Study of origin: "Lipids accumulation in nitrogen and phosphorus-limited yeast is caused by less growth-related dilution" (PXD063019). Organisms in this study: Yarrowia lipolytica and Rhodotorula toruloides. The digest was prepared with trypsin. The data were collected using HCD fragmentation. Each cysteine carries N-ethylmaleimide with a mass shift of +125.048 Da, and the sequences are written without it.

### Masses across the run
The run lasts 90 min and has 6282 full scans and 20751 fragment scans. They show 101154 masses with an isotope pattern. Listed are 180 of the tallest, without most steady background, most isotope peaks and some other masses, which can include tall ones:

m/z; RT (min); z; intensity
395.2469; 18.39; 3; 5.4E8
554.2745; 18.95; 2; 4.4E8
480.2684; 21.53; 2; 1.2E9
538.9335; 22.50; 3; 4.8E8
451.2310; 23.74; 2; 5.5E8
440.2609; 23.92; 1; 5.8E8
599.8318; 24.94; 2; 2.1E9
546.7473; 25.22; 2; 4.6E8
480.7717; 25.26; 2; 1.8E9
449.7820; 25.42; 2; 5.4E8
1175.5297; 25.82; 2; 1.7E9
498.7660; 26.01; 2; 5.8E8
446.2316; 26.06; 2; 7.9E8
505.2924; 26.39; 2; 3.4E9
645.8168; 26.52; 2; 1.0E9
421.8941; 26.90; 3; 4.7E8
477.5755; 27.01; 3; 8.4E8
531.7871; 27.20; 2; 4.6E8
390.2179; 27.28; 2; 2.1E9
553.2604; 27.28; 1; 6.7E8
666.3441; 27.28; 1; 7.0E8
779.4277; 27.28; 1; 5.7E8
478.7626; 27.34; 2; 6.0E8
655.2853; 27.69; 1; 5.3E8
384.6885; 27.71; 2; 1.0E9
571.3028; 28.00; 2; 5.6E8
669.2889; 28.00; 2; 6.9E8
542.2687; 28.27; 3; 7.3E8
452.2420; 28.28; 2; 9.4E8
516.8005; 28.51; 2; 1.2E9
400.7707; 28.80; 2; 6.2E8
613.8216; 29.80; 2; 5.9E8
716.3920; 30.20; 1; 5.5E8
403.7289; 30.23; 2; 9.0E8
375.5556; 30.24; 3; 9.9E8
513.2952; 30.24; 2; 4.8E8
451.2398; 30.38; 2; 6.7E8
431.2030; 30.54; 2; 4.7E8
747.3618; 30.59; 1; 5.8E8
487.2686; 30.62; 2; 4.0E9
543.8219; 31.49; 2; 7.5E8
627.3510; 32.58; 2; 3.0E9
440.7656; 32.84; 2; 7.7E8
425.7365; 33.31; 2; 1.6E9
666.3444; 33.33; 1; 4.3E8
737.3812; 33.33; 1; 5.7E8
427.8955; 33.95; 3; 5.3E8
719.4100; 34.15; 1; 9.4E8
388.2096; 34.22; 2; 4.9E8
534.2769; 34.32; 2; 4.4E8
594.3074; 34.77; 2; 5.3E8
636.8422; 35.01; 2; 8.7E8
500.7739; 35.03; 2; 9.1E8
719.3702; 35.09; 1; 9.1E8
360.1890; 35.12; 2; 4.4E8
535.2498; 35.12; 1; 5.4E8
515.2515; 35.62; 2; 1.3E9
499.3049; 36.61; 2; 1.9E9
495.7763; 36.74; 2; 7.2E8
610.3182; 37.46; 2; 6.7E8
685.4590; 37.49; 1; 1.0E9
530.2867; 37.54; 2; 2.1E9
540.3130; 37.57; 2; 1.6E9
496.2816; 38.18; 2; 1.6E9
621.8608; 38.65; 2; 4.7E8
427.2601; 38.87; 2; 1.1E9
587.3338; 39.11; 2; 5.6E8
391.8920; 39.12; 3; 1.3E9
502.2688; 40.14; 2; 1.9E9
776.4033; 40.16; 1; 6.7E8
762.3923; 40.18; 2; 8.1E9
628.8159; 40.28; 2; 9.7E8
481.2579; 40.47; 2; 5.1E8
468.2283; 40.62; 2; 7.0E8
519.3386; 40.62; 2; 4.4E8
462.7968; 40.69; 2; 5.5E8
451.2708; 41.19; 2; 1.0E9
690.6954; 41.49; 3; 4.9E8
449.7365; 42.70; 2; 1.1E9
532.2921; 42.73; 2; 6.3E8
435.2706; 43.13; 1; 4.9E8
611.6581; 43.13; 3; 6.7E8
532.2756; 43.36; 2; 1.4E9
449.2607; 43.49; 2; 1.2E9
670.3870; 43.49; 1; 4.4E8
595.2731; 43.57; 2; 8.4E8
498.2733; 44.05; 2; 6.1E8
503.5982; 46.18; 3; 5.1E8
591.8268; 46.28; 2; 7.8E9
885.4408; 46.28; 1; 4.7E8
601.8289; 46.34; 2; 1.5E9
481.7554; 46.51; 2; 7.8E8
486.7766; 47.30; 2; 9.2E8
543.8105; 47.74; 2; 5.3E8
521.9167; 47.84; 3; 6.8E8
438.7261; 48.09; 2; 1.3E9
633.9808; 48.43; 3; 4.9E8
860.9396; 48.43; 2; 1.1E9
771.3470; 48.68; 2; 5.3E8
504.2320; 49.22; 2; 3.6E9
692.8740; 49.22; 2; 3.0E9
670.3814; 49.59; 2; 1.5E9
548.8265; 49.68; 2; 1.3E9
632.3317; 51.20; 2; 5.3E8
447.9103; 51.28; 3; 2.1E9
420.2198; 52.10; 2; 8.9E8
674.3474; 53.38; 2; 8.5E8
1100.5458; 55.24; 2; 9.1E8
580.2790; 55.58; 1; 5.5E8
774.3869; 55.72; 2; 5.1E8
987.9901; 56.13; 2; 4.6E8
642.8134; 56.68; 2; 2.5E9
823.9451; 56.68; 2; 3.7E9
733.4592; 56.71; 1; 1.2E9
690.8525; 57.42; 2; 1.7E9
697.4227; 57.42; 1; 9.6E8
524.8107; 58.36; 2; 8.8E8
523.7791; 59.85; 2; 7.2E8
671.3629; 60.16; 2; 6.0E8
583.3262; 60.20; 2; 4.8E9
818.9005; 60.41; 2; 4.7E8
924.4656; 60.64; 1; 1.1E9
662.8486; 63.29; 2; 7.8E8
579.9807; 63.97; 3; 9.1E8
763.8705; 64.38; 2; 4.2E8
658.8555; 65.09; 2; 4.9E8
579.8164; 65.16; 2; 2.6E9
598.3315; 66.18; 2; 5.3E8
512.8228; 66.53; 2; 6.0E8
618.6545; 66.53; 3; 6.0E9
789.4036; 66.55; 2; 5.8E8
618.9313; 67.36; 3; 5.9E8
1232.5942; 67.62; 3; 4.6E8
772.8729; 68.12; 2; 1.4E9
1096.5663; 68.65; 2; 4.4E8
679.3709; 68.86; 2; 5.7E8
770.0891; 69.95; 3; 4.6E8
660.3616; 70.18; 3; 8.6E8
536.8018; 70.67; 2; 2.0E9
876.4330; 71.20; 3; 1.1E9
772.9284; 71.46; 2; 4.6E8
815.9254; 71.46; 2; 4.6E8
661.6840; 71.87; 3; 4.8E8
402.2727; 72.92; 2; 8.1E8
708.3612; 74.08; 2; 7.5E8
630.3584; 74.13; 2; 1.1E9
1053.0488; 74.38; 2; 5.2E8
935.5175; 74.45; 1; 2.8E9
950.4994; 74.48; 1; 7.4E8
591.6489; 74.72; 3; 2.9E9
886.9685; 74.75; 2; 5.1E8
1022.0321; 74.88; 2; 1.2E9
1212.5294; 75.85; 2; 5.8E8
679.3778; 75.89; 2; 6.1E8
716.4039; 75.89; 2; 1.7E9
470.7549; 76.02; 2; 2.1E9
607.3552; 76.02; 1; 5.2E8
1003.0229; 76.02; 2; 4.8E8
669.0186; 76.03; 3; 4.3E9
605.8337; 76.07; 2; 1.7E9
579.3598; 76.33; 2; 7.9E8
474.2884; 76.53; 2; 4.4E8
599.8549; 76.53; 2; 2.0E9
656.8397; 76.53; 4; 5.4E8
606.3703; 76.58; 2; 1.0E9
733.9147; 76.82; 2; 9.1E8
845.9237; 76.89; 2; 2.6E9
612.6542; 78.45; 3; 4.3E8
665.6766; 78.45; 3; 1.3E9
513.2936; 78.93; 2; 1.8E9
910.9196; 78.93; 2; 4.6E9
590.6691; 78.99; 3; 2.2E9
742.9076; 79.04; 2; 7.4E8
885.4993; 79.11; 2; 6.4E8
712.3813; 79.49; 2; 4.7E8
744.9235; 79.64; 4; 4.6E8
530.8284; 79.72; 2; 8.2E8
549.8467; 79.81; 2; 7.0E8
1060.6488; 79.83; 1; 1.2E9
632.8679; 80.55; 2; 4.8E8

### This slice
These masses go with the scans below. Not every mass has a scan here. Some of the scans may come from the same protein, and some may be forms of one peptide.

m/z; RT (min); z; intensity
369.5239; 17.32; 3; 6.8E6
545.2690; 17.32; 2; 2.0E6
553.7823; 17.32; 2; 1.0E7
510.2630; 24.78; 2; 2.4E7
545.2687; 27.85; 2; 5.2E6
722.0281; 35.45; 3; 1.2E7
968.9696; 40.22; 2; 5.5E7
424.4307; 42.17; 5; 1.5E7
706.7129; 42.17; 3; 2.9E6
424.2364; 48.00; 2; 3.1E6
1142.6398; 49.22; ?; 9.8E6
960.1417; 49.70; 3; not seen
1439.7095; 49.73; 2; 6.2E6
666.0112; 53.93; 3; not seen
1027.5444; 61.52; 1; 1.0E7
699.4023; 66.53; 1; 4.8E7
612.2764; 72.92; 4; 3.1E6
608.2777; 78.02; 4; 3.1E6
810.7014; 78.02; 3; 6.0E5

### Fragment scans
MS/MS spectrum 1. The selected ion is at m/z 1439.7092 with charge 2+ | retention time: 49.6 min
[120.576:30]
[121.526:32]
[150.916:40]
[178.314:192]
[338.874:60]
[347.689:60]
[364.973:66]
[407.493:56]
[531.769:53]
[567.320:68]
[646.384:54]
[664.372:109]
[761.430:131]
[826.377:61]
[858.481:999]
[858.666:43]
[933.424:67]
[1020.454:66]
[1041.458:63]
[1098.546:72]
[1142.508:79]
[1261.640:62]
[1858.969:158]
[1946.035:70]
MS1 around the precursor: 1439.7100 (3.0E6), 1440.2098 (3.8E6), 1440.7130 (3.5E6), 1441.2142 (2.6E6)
Suggested sequence: TNSSSSAGGLASPGLATGTSSSAAPPPPPPTR
Match probability: 60%
Also possible: none of these [40%]
Protein: BY PROTMAP: gi|647395232|emb|CDR36495.1| RHTO0S02e02938g1_1 [Rhodosporidium toruloides] (FGENESH: predicted gene_17.175, A0A0K3CVV4), if the peptide is right
Assignments: 567.320 [y5] | 664.372 [y6] | 761.430 [y7] | 858.481 [y8] | 933.424 [b11] | 1020.454 [b12] | 1261.640 [y13] | 1858.969 [y20] | 1946.035 [y21]

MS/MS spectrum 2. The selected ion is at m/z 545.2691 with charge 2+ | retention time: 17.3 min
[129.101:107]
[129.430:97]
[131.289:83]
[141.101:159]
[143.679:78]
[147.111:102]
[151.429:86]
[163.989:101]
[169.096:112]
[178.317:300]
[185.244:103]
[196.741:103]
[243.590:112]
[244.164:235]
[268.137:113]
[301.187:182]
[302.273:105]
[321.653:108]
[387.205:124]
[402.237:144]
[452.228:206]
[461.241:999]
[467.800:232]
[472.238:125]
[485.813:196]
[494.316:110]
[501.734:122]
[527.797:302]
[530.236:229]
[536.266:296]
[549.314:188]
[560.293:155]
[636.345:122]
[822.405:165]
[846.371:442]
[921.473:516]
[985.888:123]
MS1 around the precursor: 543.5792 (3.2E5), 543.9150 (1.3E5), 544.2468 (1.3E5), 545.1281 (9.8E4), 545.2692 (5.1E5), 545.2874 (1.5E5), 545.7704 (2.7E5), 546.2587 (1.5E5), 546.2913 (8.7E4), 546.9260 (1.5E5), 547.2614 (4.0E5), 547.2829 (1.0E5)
Suggested sequence: [Gln->pyro-Glu]-QRFDASTGPK
Match probability: 99%
Protein: BY PROTMAP: gi|472582990|gb|EMS20652.1| nuclear polyadenylated RNA-binding protein Nab2 [Rhodosporidium toruloides NP11] gi|647396675|emb|CDR39114.1| RHTO0S04e01596g1_1 [Rhodosporidium toruloides] (FGENESH: predicted gene_9.295, A0A0K3CJE7)
Assignments: 129.101 [y1-H2O] | 147.111 [y1] | 244.164 [y2] | 268.137 [b2] | 301.187 [y3] | 402.237 [y4] | 472.238 [y5-NH3] | 530.236 [b4] | 536.266 [p-H2O++] | 822.405 [y8] | 846.371 [b8]

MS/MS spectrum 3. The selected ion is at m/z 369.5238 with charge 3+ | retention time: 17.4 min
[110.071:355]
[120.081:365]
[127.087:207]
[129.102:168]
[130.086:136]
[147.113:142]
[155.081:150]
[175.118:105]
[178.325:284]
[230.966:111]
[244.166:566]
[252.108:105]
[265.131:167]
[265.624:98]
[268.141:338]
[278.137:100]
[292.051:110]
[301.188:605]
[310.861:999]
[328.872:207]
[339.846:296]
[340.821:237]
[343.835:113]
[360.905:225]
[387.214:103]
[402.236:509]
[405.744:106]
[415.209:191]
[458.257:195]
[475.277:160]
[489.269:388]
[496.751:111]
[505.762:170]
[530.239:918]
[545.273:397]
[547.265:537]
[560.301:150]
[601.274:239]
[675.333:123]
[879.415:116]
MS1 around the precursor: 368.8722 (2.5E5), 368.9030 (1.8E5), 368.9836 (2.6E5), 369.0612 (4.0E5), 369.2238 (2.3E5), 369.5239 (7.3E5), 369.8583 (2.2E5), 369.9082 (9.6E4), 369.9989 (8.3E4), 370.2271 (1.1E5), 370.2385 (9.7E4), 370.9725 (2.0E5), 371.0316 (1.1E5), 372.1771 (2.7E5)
Compared with scan 2, the neutral mass is about 17.03 Da heavier. Recurring here: that scan's y1, y2, y3 and y4. Moved by the same mass: that scan's b4 to 547.265.
Suggested sequence: QRFDASTGPK
Match probability: 99%
Protein: BY PROTMAP: gi|472582990|gb|EMS20652.1| nuclear polyadenylated RNA-binding protein Nab2 [Rhodosporidium toruloides NP11] gi|647396675|emb|CDR39114.1| RHTO0S04e01596g1_1 [Rhodosporidium toruloides] (FGENESH: predicted gene_9.295, A0A0K3CJE7)
Assignments: 120.081 [F immonium] | 127.087 [internal GP-CO] | 129.102 [y1-H2O] | 130.086 [y1-NH3] | 147.113 [y1] | 155.081 [internal GP] | 244.166 [y2] | 265.131 [b4-H2O++] | 265.624 [b4-NH3++] | 268.141 [b2-NH3] | 301.188 [y3] | 402.236 [y4] | 415.209 [b3-NH3] | 489.269 [y5] | 530.239 [b4-NH3] | 547.265 [b4] | 560.301 [y6] | 601.274 [b5-NH3] | 675.333 [y7]

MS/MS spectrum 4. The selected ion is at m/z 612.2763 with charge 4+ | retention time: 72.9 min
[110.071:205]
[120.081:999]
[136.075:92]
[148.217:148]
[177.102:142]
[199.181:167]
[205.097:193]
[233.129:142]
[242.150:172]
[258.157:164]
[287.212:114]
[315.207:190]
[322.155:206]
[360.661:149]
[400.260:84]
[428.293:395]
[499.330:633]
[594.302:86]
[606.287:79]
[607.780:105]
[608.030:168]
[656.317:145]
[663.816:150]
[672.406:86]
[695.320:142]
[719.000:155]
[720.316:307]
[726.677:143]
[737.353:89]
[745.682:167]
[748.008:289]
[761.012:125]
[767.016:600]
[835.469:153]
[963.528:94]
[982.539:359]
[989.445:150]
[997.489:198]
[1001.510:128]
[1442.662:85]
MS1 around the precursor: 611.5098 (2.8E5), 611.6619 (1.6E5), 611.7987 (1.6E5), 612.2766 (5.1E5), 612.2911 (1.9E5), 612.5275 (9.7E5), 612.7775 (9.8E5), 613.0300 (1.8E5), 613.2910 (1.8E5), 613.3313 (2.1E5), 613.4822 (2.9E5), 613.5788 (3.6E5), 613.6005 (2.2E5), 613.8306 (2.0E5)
Suggested sequence: FGSACTRPGCVFLHPWDM[Oxidation]R
Match probability: 90%
Protein: BY PROTMAP: gi|472582990|gb|EMS20652.1| nuclear polyadenylated RNA-binding protein Nab2 [Rhodosporidium toruloides NP11] gi|647396675|emb|CDR39114.1| RHTO0S04e01596g1_1 [Rhodosporidium toruloides] (FGENESH: predicted gene_9.295, A0A0K3CJE7)
Assignments: 110.071 [H immonium] | 120.081 [F immonium] | 177.102 [a2] | 205.097 [b2] | 258.157 [y2-CH4SO] | 322.155 [y2] | 360.661 [y5++] | 607.780 [p-H2O++++] | 608.030 [p-NH3++++] | 656.317 [y5-CH4SO] | 695.320 [y15+++] | 719.000 [y16+++] | 720.316 [y5] | 748.008 [y17+++] | 767.016 [y18+++]

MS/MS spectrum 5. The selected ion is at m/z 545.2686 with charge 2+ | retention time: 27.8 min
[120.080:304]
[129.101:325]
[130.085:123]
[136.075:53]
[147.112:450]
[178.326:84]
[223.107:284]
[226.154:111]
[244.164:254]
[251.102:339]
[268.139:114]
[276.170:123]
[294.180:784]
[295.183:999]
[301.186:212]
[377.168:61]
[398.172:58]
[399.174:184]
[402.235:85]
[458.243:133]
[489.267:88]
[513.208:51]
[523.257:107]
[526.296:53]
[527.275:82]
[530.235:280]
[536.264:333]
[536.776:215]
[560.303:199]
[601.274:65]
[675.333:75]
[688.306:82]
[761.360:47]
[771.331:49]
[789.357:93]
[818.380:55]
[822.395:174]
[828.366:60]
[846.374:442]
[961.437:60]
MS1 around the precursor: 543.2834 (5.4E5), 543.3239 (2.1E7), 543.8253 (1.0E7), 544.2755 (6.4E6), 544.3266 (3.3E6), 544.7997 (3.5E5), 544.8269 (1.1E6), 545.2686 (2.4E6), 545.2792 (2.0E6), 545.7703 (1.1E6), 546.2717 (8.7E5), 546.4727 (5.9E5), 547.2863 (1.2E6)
Same precursor as scan 2, but 11 min later. Shared peaks include that scan's b2, b4, b8, y1, y2, y3, y4 and y8.
Suggested sequence: [Gln->pyro-Glu]-QRFDASTGPK
Match probability: 99%
Protein: BY PROTMAP: gi|472582990|gb|EMS20652.1| nuclear polyadenylated RNA-binding protein Nab2 [Rhodosporidium toruloides NP11] gi|647396675|emb|CDR39114.1| RHTO0S04e01596g1_1 [Rhodosporidium toruloides] (FGENESH: predicted gene_9.295, A0A0K3CJE7)
Assignments: 120.080 [F immonium] | 129.101 [y1-H2O] | 130.085 [y1-NH3] | 147.112 [y1] | 226.154 [y2-H2O] | 244.164 [y2] | 268.139 [b2] | 301.186 [y3] | 402.235 [y4] | 489.267 [y5] | 513.208 [b4-NH3] | 530.235 [b4] | 536.264 [p-H2O++] | 560.303 [y6] | 601.274 [b5] | 675.333 [y7] | 688.306 [b6] | 761.360 [a7] | 771.331 [b7-H2O] | 789.357 [b7] | 818.380 [a8] | 822.395 [y8] | 828.366 [b8-H2O] | 846.374 [b8]

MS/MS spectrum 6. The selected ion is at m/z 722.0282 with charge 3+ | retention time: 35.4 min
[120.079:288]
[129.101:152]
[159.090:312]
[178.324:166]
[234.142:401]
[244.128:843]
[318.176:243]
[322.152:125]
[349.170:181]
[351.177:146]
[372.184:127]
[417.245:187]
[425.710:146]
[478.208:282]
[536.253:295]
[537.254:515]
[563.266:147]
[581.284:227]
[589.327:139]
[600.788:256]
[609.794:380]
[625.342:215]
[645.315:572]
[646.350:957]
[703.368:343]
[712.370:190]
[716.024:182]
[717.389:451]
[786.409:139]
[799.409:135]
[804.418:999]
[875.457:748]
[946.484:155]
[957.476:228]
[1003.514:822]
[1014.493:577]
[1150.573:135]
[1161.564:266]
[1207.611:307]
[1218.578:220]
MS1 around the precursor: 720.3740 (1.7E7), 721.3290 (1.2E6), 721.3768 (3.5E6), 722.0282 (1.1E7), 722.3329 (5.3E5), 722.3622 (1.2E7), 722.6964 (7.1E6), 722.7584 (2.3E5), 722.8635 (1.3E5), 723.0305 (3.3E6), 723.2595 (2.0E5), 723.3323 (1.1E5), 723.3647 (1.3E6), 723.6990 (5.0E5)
Suggested sequence: ARAPSAASSSAGFGAASAGTAVGGGK
Match probability: 99%
Protein: BY PROTMAP: gi|647395232|emb|CDR36495.1| RHTO0S02e02938g1_1 [Rhodosporidium toruloides] (FGENESH: predicted gene_17.175, A0A0K3CVV4)
Assignments: 120.079 [F immonium] | 129.101 [y1-H2O] | 244.128 [y3-NH3] | 318.176 [y4] | 417.245 [y5] | 581.284 [b13++] | 589.327 [y7] | 600.788 [b14-H2O++] | 609.794 [b14++] | 625.342 [b7] | 645.315 [b15++] | 646.350 [y8] | 712.370 [b8] | 716.024 [p-H2O+++] | 717.389 [y9] | 786.409 [y10-H2O] | 799.409 [b9] | 804.418 [y10] | 875.457 [y11] | 946.484 [y12] | 957.476 [b11] | 1003.514 [y13] | 1014.493 [b12] | 1150.573 [y14] | 1161.564 [b13] | 1207.611 [y15] | 1218.578 [b14]

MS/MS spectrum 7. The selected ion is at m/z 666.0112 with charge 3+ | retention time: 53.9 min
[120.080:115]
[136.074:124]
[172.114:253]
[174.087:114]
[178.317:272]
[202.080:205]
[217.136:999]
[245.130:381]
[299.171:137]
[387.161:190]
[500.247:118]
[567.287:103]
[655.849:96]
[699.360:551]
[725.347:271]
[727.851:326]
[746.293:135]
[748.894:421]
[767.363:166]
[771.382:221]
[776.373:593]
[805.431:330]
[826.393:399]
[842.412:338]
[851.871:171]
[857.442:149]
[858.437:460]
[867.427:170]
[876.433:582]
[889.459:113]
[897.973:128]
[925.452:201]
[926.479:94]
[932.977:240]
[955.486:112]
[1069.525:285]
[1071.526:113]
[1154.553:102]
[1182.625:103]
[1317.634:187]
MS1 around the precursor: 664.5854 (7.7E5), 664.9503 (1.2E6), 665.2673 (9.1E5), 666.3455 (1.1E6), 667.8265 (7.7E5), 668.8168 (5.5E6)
Suggested sequence: NSGQIVSGAINLATNAHNSK
Match probability: 99%
Protein: Major facilitator superfamily domain-containing protein (AAT19DRAFT_11276, A0A2S9ZXQ9)
Assignments: 174.087 [a2] | 202.080 [b2] | 299.171 [internal GQI] | 387.161 [b4] | 500.247 [b5] | 655.849 [y13++] | 699.360 [y14++] | 725.347 [b8-H2O] | 748.894 [y15++] | 771.382 [y7] | 805.431 [y16++] | 842.412 [y8] | 889.459 [y18-NH3++] | 897.973 [y18++] | 925.452 [b19++] | 932.977 [y19-NH3++] | 955.486 [y9] | 1069.525 [y10] | 1182.625 [y11]

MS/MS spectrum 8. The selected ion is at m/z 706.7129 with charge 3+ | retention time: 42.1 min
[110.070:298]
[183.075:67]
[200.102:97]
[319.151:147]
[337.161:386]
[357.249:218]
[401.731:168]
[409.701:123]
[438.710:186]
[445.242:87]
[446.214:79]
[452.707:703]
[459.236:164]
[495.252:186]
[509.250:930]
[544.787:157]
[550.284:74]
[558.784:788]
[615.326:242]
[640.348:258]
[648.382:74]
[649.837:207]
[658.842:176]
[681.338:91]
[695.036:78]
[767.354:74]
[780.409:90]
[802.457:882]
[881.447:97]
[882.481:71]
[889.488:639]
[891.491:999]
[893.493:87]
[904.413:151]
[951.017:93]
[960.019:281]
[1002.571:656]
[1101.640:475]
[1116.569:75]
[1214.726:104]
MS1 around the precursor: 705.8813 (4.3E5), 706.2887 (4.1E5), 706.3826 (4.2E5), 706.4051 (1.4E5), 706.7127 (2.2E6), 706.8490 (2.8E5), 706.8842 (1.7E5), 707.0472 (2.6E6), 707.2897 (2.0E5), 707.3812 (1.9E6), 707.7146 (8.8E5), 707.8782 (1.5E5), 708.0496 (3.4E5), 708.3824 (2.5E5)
Suggested sequence: AQHPTMTHLVISPGPGHPLK
Match probability: 99%
Protein: Anthranilate synthase component 2 (FGENESH: predicted gene_9.261, A0A0K3CH60)
Assignments: 110.070 [H immonium] | 183.075 [b2-NH3] | 200.102 [b2] | 319.151 [b3-H2O] | 337.161 [b3] | 357.249 [y3] | 401.731 [y8++] | 446.214 [internal PGPGH] | 452.707 [b8++] | 509.250 [b9++] | 558.784 [b10++] | 615.326 [b11++] | 640.348 [y18+++] | 648.382 [y6] | 649.837 [b12-H2O++] | 658.842 [b12++] | 681.338 [internal PTMTHL] | 767.354 [b7] | 802.457 [y8] | 881.447 [b17++] | 882.481 [y17-H2O++] | 889.488 [y9] | 891.491 [y17++] | 904.413 [b8] | 951.017 [y18-H2O++] | 960.019 [y18++] | 1002.571 [y10] | 1101.640 [y11] | 1116.569 [b10] | 1214.726 [y12]

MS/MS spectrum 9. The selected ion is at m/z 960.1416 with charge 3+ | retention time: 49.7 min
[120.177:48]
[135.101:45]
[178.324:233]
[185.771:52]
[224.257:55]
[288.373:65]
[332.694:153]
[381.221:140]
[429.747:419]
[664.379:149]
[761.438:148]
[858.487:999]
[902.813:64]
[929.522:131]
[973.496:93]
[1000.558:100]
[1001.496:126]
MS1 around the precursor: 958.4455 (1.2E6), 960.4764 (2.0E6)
Suggested sequence: TNSSSSAGGLASPGLATGTSSSAAPPPPPPTR
Match probability: 60%
Also possible: none of these [40%]
Protein: BY PROTMAP: gi|647395232|emb|CDR36495.1| RHTO0S02e02938g1_1 [Rhodosporidium toruloides] (FGENESH: predicted gene_17.175, A0A0K3CVV4), if the peptide is right
Assignments: 332.694 [y6++] | 381.221 [y7++] | 429.747 [y8++] | 664.379 [y6] | 761.438 [y7] | 858.487 [y8] | 929.522 [y9] | 973.496 [y21++] | 1000.558 [y10]

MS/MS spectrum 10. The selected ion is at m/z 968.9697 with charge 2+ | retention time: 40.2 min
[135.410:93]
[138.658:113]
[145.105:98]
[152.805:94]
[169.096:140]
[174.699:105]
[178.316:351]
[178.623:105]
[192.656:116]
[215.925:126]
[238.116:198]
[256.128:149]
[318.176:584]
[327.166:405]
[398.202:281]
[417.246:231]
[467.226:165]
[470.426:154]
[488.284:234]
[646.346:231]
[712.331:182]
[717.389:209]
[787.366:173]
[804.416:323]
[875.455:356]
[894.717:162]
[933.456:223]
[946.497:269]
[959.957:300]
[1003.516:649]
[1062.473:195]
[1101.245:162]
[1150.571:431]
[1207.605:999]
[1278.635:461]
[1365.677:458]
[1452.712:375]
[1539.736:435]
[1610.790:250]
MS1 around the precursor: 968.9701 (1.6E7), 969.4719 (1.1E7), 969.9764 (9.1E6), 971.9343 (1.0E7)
Relative to scan 6, the neutral mass is about 227.14 Da lighter. Recurring here: scan 6's y8, y9, y10, y11, y12, y13, y14 and y15. Moved by the same mass: scan 6's b7 to 398.202 (b5 here), b12 to 787.366 (b10 here).
Suggested sequence: APSAASSSAGFGAASAGTAVGGGK
Match probability: 99%
Protein: BY PROTMAP: gi|647395232|emb|CDR36495.1| RHTO0S02e02938g1_1 [Rhodosporidium toruloides] (FGENESH: predicted gene_17.175, A0A0K3CVV4)
Assignments: 169.096 [b2] | 238.116 [b3-H2O] | 256.128 [b3] | 318.176 [y4] | 327.166 [b4] | 398.202 [b5] | 417.246 [y5] | 467.226 [b6-H2O] | 488.284 [y6] | 646.346 [y8] | 712.331 [b9-H2O] | 717.389 [y9] | 787.366 [b10] | 804.416 [y10] | 875.455 [y11] | 933.456 [y23++] | 946.497 [y12] | 959.957 [p-H2O++] | 1003.516 [y13] | 1062.473 [b13] | 1150.571 [y14] | 1207.605 [y15] | 1278.635 [y16] | 1365.677 [y17] | 1452.712 [y18] | 1539.736 [y19] | 1610.790 [y20]

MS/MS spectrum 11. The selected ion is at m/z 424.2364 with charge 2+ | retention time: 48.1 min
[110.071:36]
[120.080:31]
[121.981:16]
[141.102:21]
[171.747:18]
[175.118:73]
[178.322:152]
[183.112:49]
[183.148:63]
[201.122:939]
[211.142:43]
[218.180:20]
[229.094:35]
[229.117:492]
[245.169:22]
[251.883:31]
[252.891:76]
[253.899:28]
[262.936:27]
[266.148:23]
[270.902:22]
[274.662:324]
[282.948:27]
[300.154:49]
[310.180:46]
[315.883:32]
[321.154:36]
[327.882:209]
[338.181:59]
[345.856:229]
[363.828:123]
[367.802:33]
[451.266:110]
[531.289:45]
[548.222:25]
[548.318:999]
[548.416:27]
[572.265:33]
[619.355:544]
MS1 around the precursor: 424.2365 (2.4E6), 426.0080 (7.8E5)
Suggested sequence: DLAPLYR
Match probability: 99%
Protein: TBC domain protein, Rab GTPase activator (Rt10032_c18g6112, A0A511KQ98)
Assignments: 175.118 [y1] | 183.148 [internal PL-CO] | 201.122 [a2] | 211.142 [internal PL] | 229.117 [b2] | 266.148 [y4-NH3++] | 274.662 [y4++] | 300.154 [b3] | 310.180 [y5++] | 321.154 [y2-NH3] | 338.181 [y2] | 451.266 [y3] | 531.289 [y4-NH3] | 548.318 [y4] | 619.355 [y5]

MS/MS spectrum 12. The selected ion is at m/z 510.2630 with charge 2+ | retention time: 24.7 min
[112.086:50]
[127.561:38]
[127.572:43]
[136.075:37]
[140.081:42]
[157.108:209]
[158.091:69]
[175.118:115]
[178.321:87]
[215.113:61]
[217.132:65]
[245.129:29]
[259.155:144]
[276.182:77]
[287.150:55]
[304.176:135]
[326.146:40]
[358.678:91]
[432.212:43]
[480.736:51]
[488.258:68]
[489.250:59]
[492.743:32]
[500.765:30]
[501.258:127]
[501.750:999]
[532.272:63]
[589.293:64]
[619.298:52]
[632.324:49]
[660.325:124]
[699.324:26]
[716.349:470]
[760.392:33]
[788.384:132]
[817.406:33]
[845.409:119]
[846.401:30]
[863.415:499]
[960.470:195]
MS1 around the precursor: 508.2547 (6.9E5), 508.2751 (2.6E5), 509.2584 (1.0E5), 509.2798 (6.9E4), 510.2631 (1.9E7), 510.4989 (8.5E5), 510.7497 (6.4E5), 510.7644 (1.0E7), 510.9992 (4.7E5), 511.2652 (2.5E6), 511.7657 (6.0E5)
Suggested sequence: RFPMGAQGR
Match probability: 99%
Protein: BY PROTMAP: gi|647395232|emb|CDR36495.1| RHTO0S02e02938g1_1 [Rhodosporidium toruloides] (FGENESH: predicted gene_17.175, A0A0K3CVV4)
Assignments: 112.086 [R-NH3 immonium] | 157.108 [y1-H2O] | 158.091 [y1-NH3] | 175.118 [y1] | 215.113 [y2-NH3] | 217.132 [internal FP-CO] | 245.129 [internal FP] | 276.182 [a2] | 287.150 [b2-NH3] | 304.176 [b2] | 358.678 [y7++] | 432.212 [y8++] | 488.258 [y5] | 501.258 [p-H2O++] | 501.750 [p-NH3++] | 532.272 [b4] | 589.293 [b5] | 619.298 [y6] | 660.325 [b6] | 699.324 [y7-NH3] | 716.349 [y7] | 760.392 [a7] | 788.384 [b7] | 817.406 [a8] | 845.409 [b8] | 846.401 [y8-NH3] | 863.415 [y8]

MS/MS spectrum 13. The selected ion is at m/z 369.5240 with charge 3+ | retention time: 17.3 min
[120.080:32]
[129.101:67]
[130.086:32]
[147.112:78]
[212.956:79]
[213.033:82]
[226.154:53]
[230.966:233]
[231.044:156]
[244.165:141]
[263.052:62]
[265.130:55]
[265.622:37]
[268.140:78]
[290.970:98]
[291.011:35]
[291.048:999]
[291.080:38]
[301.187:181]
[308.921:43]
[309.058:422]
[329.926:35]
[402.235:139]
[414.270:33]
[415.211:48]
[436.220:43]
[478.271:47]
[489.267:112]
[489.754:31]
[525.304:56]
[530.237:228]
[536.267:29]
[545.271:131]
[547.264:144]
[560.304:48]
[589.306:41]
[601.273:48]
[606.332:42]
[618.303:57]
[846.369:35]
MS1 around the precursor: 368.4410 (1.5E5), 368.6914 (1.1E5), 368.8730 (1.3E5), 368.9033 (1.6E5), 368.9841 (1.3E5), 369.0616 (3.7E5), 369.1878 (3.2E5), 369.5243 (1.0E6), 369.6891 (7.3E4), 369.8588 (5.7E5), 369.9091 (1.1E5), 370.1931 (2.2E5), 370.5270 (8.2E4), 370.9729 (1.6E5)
The same precursor as scan 3 and at about the same time. The peaks in common include scan 3's b4, y1, y2, y3, y4, y5 and y6.
Suggested sequence: QRFDASTGPK
Match probability: 99%
Protein: BY PROTMAP: gi|472582990|gb|EMS20652.1| nuclear polyadenylated RNA-binding protein Nab2 [Rhodosporidium toruloides NP11] gi|647396675|emb|CDR39114.1| RHTO0S04e01596g1_1 [Rhodosporidium toruloides] (FGENESH: predicted gene_9.295, A0A0K3CJE7)
Assignments: 120.080 [F immonium] | 129.101 [y1-H2O] | 130.086 [y1-NH3] | 147.112 [y1] | 226.154 [y2-H2O] | 244.165 [y2] | 265.130 [b4-H2O++] | 265.622 [b4-NH3++] | 268.140 [b2-NH3] | 301.187 [y3] | 402.235 [y4] | 415.211 [b3-NH3] | 489.267 [y5] | 489.754 [y9++] | 530.237 [b4-NH3] | 547.264 [b4] | 560.304 [y6] | 601.273 [b5-NH3] | 618.303 [b5] | 846.369 [b8-NH3]

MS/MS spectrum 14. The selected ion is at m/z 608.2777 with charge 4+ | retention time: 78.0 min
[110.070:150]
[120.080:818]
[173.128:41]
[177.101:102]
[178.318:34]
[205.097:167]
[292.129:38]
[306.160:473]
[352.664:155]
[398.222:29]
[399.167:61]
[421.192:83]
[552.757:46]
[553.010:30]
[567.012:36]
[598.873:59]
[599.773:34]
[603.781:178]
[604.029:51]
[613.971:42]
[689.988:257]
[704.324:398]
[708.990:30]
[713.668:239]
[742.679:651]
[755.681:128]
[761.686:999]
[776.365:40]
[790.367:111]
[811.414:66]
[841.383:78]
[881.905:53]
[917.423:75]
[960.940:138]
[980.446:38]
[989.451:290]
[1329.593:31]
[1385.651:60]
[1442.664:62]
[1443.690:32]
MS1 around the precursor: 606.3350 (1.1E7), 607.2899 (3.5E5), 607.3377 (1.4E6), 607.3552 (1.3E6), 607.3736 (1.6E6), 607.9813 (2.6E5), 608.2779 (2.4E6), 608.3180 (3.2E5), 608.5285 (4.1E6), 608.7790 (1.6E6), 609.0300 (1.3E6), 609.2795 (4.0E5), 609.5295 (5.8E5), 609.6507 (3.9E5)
Relative to scan 4, this peptide measures about 15.99 Da lighter. Shared peaks include scan 4's b2. Moved by the same mass, divided by the ion's charge: that scan's y2 to 306.160, y5 to 704.324, y5++ to 352.664, y15+++ to 689.988, y16+++ to 713.668.
Suggested sequence: FGSACTRPGCVFLHPWDMR
Match probability: 99%
Protein: BY PROTMAP: gi|472582990|gb|EMS20652.1| nuclear polyadenylated RNA-binding protein Nab2 [Rhodosporidium toruloides NP11] gi|647396675|emb|CDR39114.1| RHTO0S04e01596g1_1 [Rhodosporidium toruloides] (FGENESH: predicted gene_9.295, A0A0K3CJE7)
Assignments: 110.070 [H immonium] | 120.080 [F immonium] | 177.101 [a2] | 205.097 [b2] | 292.129 [b3] | 306.160 [y2] | 352.664 [y5++] | 398.222 [internal FLH] | 399.167 [internal PWD] | 421.192 [y3] | 603.781 [p-H2O++++] | 604.029 [p-NH3++++] | 613.971 [y14+++] | 689.988 [y15+++] | 704.324 [y5] | 708.990 [b17+++] | 713.668 [y16+++] | 742.679 [y17+++] | 761.686 [y18+++] | 841.383 [y6] | 1329.593 [b11]

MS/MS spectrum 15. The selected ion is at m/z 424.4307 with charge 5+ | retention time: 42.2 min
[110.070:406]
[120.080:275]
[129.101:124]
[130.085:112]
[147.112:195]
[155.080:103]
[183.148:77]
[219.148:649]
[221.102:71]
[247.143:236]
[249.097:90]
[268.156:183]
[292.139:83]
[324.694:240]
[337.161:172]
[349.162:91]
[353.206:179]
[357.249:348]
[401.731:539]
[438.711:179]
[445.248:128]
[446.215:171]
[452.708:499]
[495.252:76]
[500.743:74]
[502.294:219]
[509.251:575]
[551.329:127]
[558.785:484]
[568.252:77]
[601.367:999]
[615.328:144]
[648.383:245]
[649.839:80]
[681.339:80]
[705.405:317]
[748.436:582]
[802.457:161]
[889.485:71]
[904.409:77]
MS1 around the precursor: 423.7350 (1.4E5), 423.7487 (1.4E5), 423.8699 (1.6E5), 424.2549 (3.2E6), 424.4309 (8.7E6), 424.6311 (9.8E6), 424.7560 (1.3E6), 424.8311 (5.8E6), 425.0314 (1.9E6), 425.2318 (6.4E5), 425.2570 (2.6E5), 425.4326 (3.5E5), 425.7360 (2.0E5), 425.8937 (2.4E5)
The same neutral mass as scan 8, in a different charge state and at about the same time. Shared peaks include scan 8's b9++, b10++, b11++, y3, y6, y8, y8++ and y9.
Suggested sequence: AQHPTMTHLVISPGPGHPLK
Match probability: 99%
Protein: Anthranilate synthase component 2 (FGENESH: predicted gene_9.261, A0A0K3CH60)
Assignments: 110.070 [H immonium] | 129.101 [y1-H2O] | 130.085 [y1-NH3] | 147.112 [y1] | 155.080 [internal PG] | 268.156 [y8+++] | 292.139 [internal PGH] | 324.694 [y6++] | 337.161 [b3] | 349.162 [internal GPGH] | 353.206 [y7++] | 357.249 [y3] | 401.731 [y8++] | 445.248 [y9++] | 446.215 [internal PGPGH] | 452.708 [b8++] | 509.251 [b9++] | 551.329 [y5] | 558.785 [b10++] | 568.252 [internal PTMTH] | 615.328 [b11++] | 648.383 [y6] | 649.839 [b12-H2O++] | 681.339 [internal PTMTHL] | 705.405 [y7] | 802.457 [y8] | 889.485 [y9] | 904.409 [b8]

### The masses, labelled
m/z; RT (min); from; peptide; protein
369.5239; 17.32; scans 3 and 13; QRFDASTGPK; BY PROTMAP: gi|472582990|gb|EMS20652.1| nuclear polyadenylated RNA-binding protein Nab2 [Rhodosporidium toruloides NP11] gi|647396675|emb|CDR39114.1| RHTO0S04e01596g1_1 [Rhodosporidium toruloides] (A0A0K3CJE7)
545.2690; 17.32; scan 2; [Gln->pyro-Glu]-QRFDASTGPK; BY PROTMAP: gi|472582990|gb|EMS20652.1| nuclear polyadenylated RNA-binding protein Nab2 [Rhodosporidium toruloides NP11] gi|647396675|emb|CDR39114.1| RHTO0S04e01596g1_1 [Rhodosporidium toruloides] (A0A0K3CJE7)
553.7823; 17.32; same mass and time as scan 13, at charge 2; QRFDASTGPK; BY PROTMAP: gi|472582990|gb|EMS20652.1| nuclear polyadenylated RNA-binding protein Nab2 [Rhodosporidium toruloides NP11] gi|647396675|emb|CDR39114.1| RHTO0S04e01596g1_1 [Rhodosporidium toruloides] (A0A0K3CJE7)
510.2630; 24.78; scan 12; RFPMGAQGR; BY PROTMAP: gi|647395232|emb|CDR36495.1| RHTO0S02e02938g1_1 [Rhodosporidium toruloides] (A0A0K3CVV4)
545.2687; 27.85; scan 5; [Gln->pyro-Glu]-QRFDASTGPK; BY PROTMAP: gi|472582990|gb|EMS20652.1| nuclear polyadenylated RNA-binding protein Nab2 [Rhodosporidium toruloides NP11] gi|647396675|emb|CDR39114.1| RHTO0S04e01596g1_1 [Rhodosporidium toruloides] (A0A0K3CJE7)
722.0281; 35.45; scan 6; ARAPSAASSSAGFGAASAGTAVGGGK; BY PROTMAP: gi|647395232|emb|CDR36495.1| RHTO0S02e02938g1_1 [Rhodosporidium toruloides] (A0A0K3CVV4)
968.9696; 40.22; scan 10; APSAASSSAGFGAASAGTAVGGGK; BY PROTMAP: gi|647395232|emb|CDR36495.1| RHTO0S02e02938g1_1 [Rhodosporidium toruloides] (A0A0K3CVV4)
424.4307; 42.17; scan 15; AQHPTMTHLVISPGPGHPLK; Anthranilate synthase component 2 (A0A0K3CH60)
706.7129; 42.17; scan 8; AQHPTMTHLVISPGPGHPLK; Anthranilate synthase component 2 (A0A0K3CH60)
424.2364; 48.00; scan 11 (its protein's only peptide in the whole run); DLAPLYR; TBC domain protein, Rab GTPase activator (A0A511KQ98) (rests on one peptide)
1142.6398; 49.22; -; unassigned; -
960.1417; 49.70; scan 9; TNSSSSAGGLASPGLATGTSSSAAPPPPPPTR (uncertain); BY PROTMAP: gi|647395232|emb|CDR36495.1| RHTO0S02e02938g1_1 [Rhodosporidium toruloides] (A0A0K3CVV4), if the peptide is right
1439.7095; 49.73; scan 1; TNSSSSAGGLASPGLATGTSSSAAPPPPPPTR (uncertain); BY PROTMAP: gi|647395232|emb|CDR36495.1| RHTO0S02e02938g1_1 [Rhodosporidium toruloides] (A0A0K3CVV4), if the peptide is right
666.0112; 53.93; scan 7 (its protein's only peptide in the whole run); NSGQIVSGAINLATNAHNSK; Major facilitator superfamily domain-containing protein (A0A2S9ZXQ9) (rests on one peptide)
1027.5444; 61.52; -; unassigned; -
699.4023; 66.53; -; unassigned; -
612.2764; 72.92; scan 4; FGSACTRPGCVFLHPWDM[Oxidation]R; BY PROTMAP: gi|472582990|gb|EMS20652.1| nuclear polyadenylated RNA-binding protein Nab2 [Rhodosporidium toruloides NP11] gi|647396675|emb|CDR39114.1| RHTO0S04e01596g1_1 [Rhodosporidium toruloides] (A0A0K3CJE7)
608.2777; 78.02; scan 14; FGSACTRPGCVFLHPWDMR; BY PROTMAP: gi|472582990|gb|EMS20652.1| nuclear polyadenylated RNA-binding protein Nab2 [Rhodosporidium toruloides NP11] gi|647396675|emb|CDR39114.1| RHTO0S04e01596g1_1 [Rhodosporidium toruloides] (A0A0K3CJE7)
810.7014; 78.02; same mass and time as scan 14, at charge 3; FGSACTRPGCVFLHPWDMR; BY PROTMAP: gi|472582990|gb|EMS20652.1| nuclear polyadenylated RNA-binding protein Nab2 [Rhodosporidium toruloides NP11] gi|647396675|emb|CDR39114.1| RHTO0S04e01596g1_1 [Rhodosporidium toruloides] (A0A0K3CJE7)

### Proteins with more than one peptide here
- Scans 2, 3, 4, 5, 13 and 14: 2 peptides of BY PROTMAP: gi|472582990|gb|EMS20652.1| nuclear polyadenylated RNA-binding protein Nab2 [Rhodosporidium toruloides NP11] gi|647396675|emb|CDR39114.1| RHTO0S04e01596g1_1 [Rhodosporidium toruloides] (FGENESH: predicted gene_9.295, A0A0K3CJE7). These scans cover residues 154-163 and 417-435 of its 569 residues.
- Scans 6, 10 and 12: 3 peptides of BY PROTMAP: gi|647395232|emb|CDR36495.1| RHTO0S02e02938g1_1 [Rhodosporidium toruloides] (FGENESH: predicted gene_17.175, A0A0K3CVV4). These scans cover residues 35-43 and 86-111 of its 235 residues. Scans 1 and 9 may belong here too.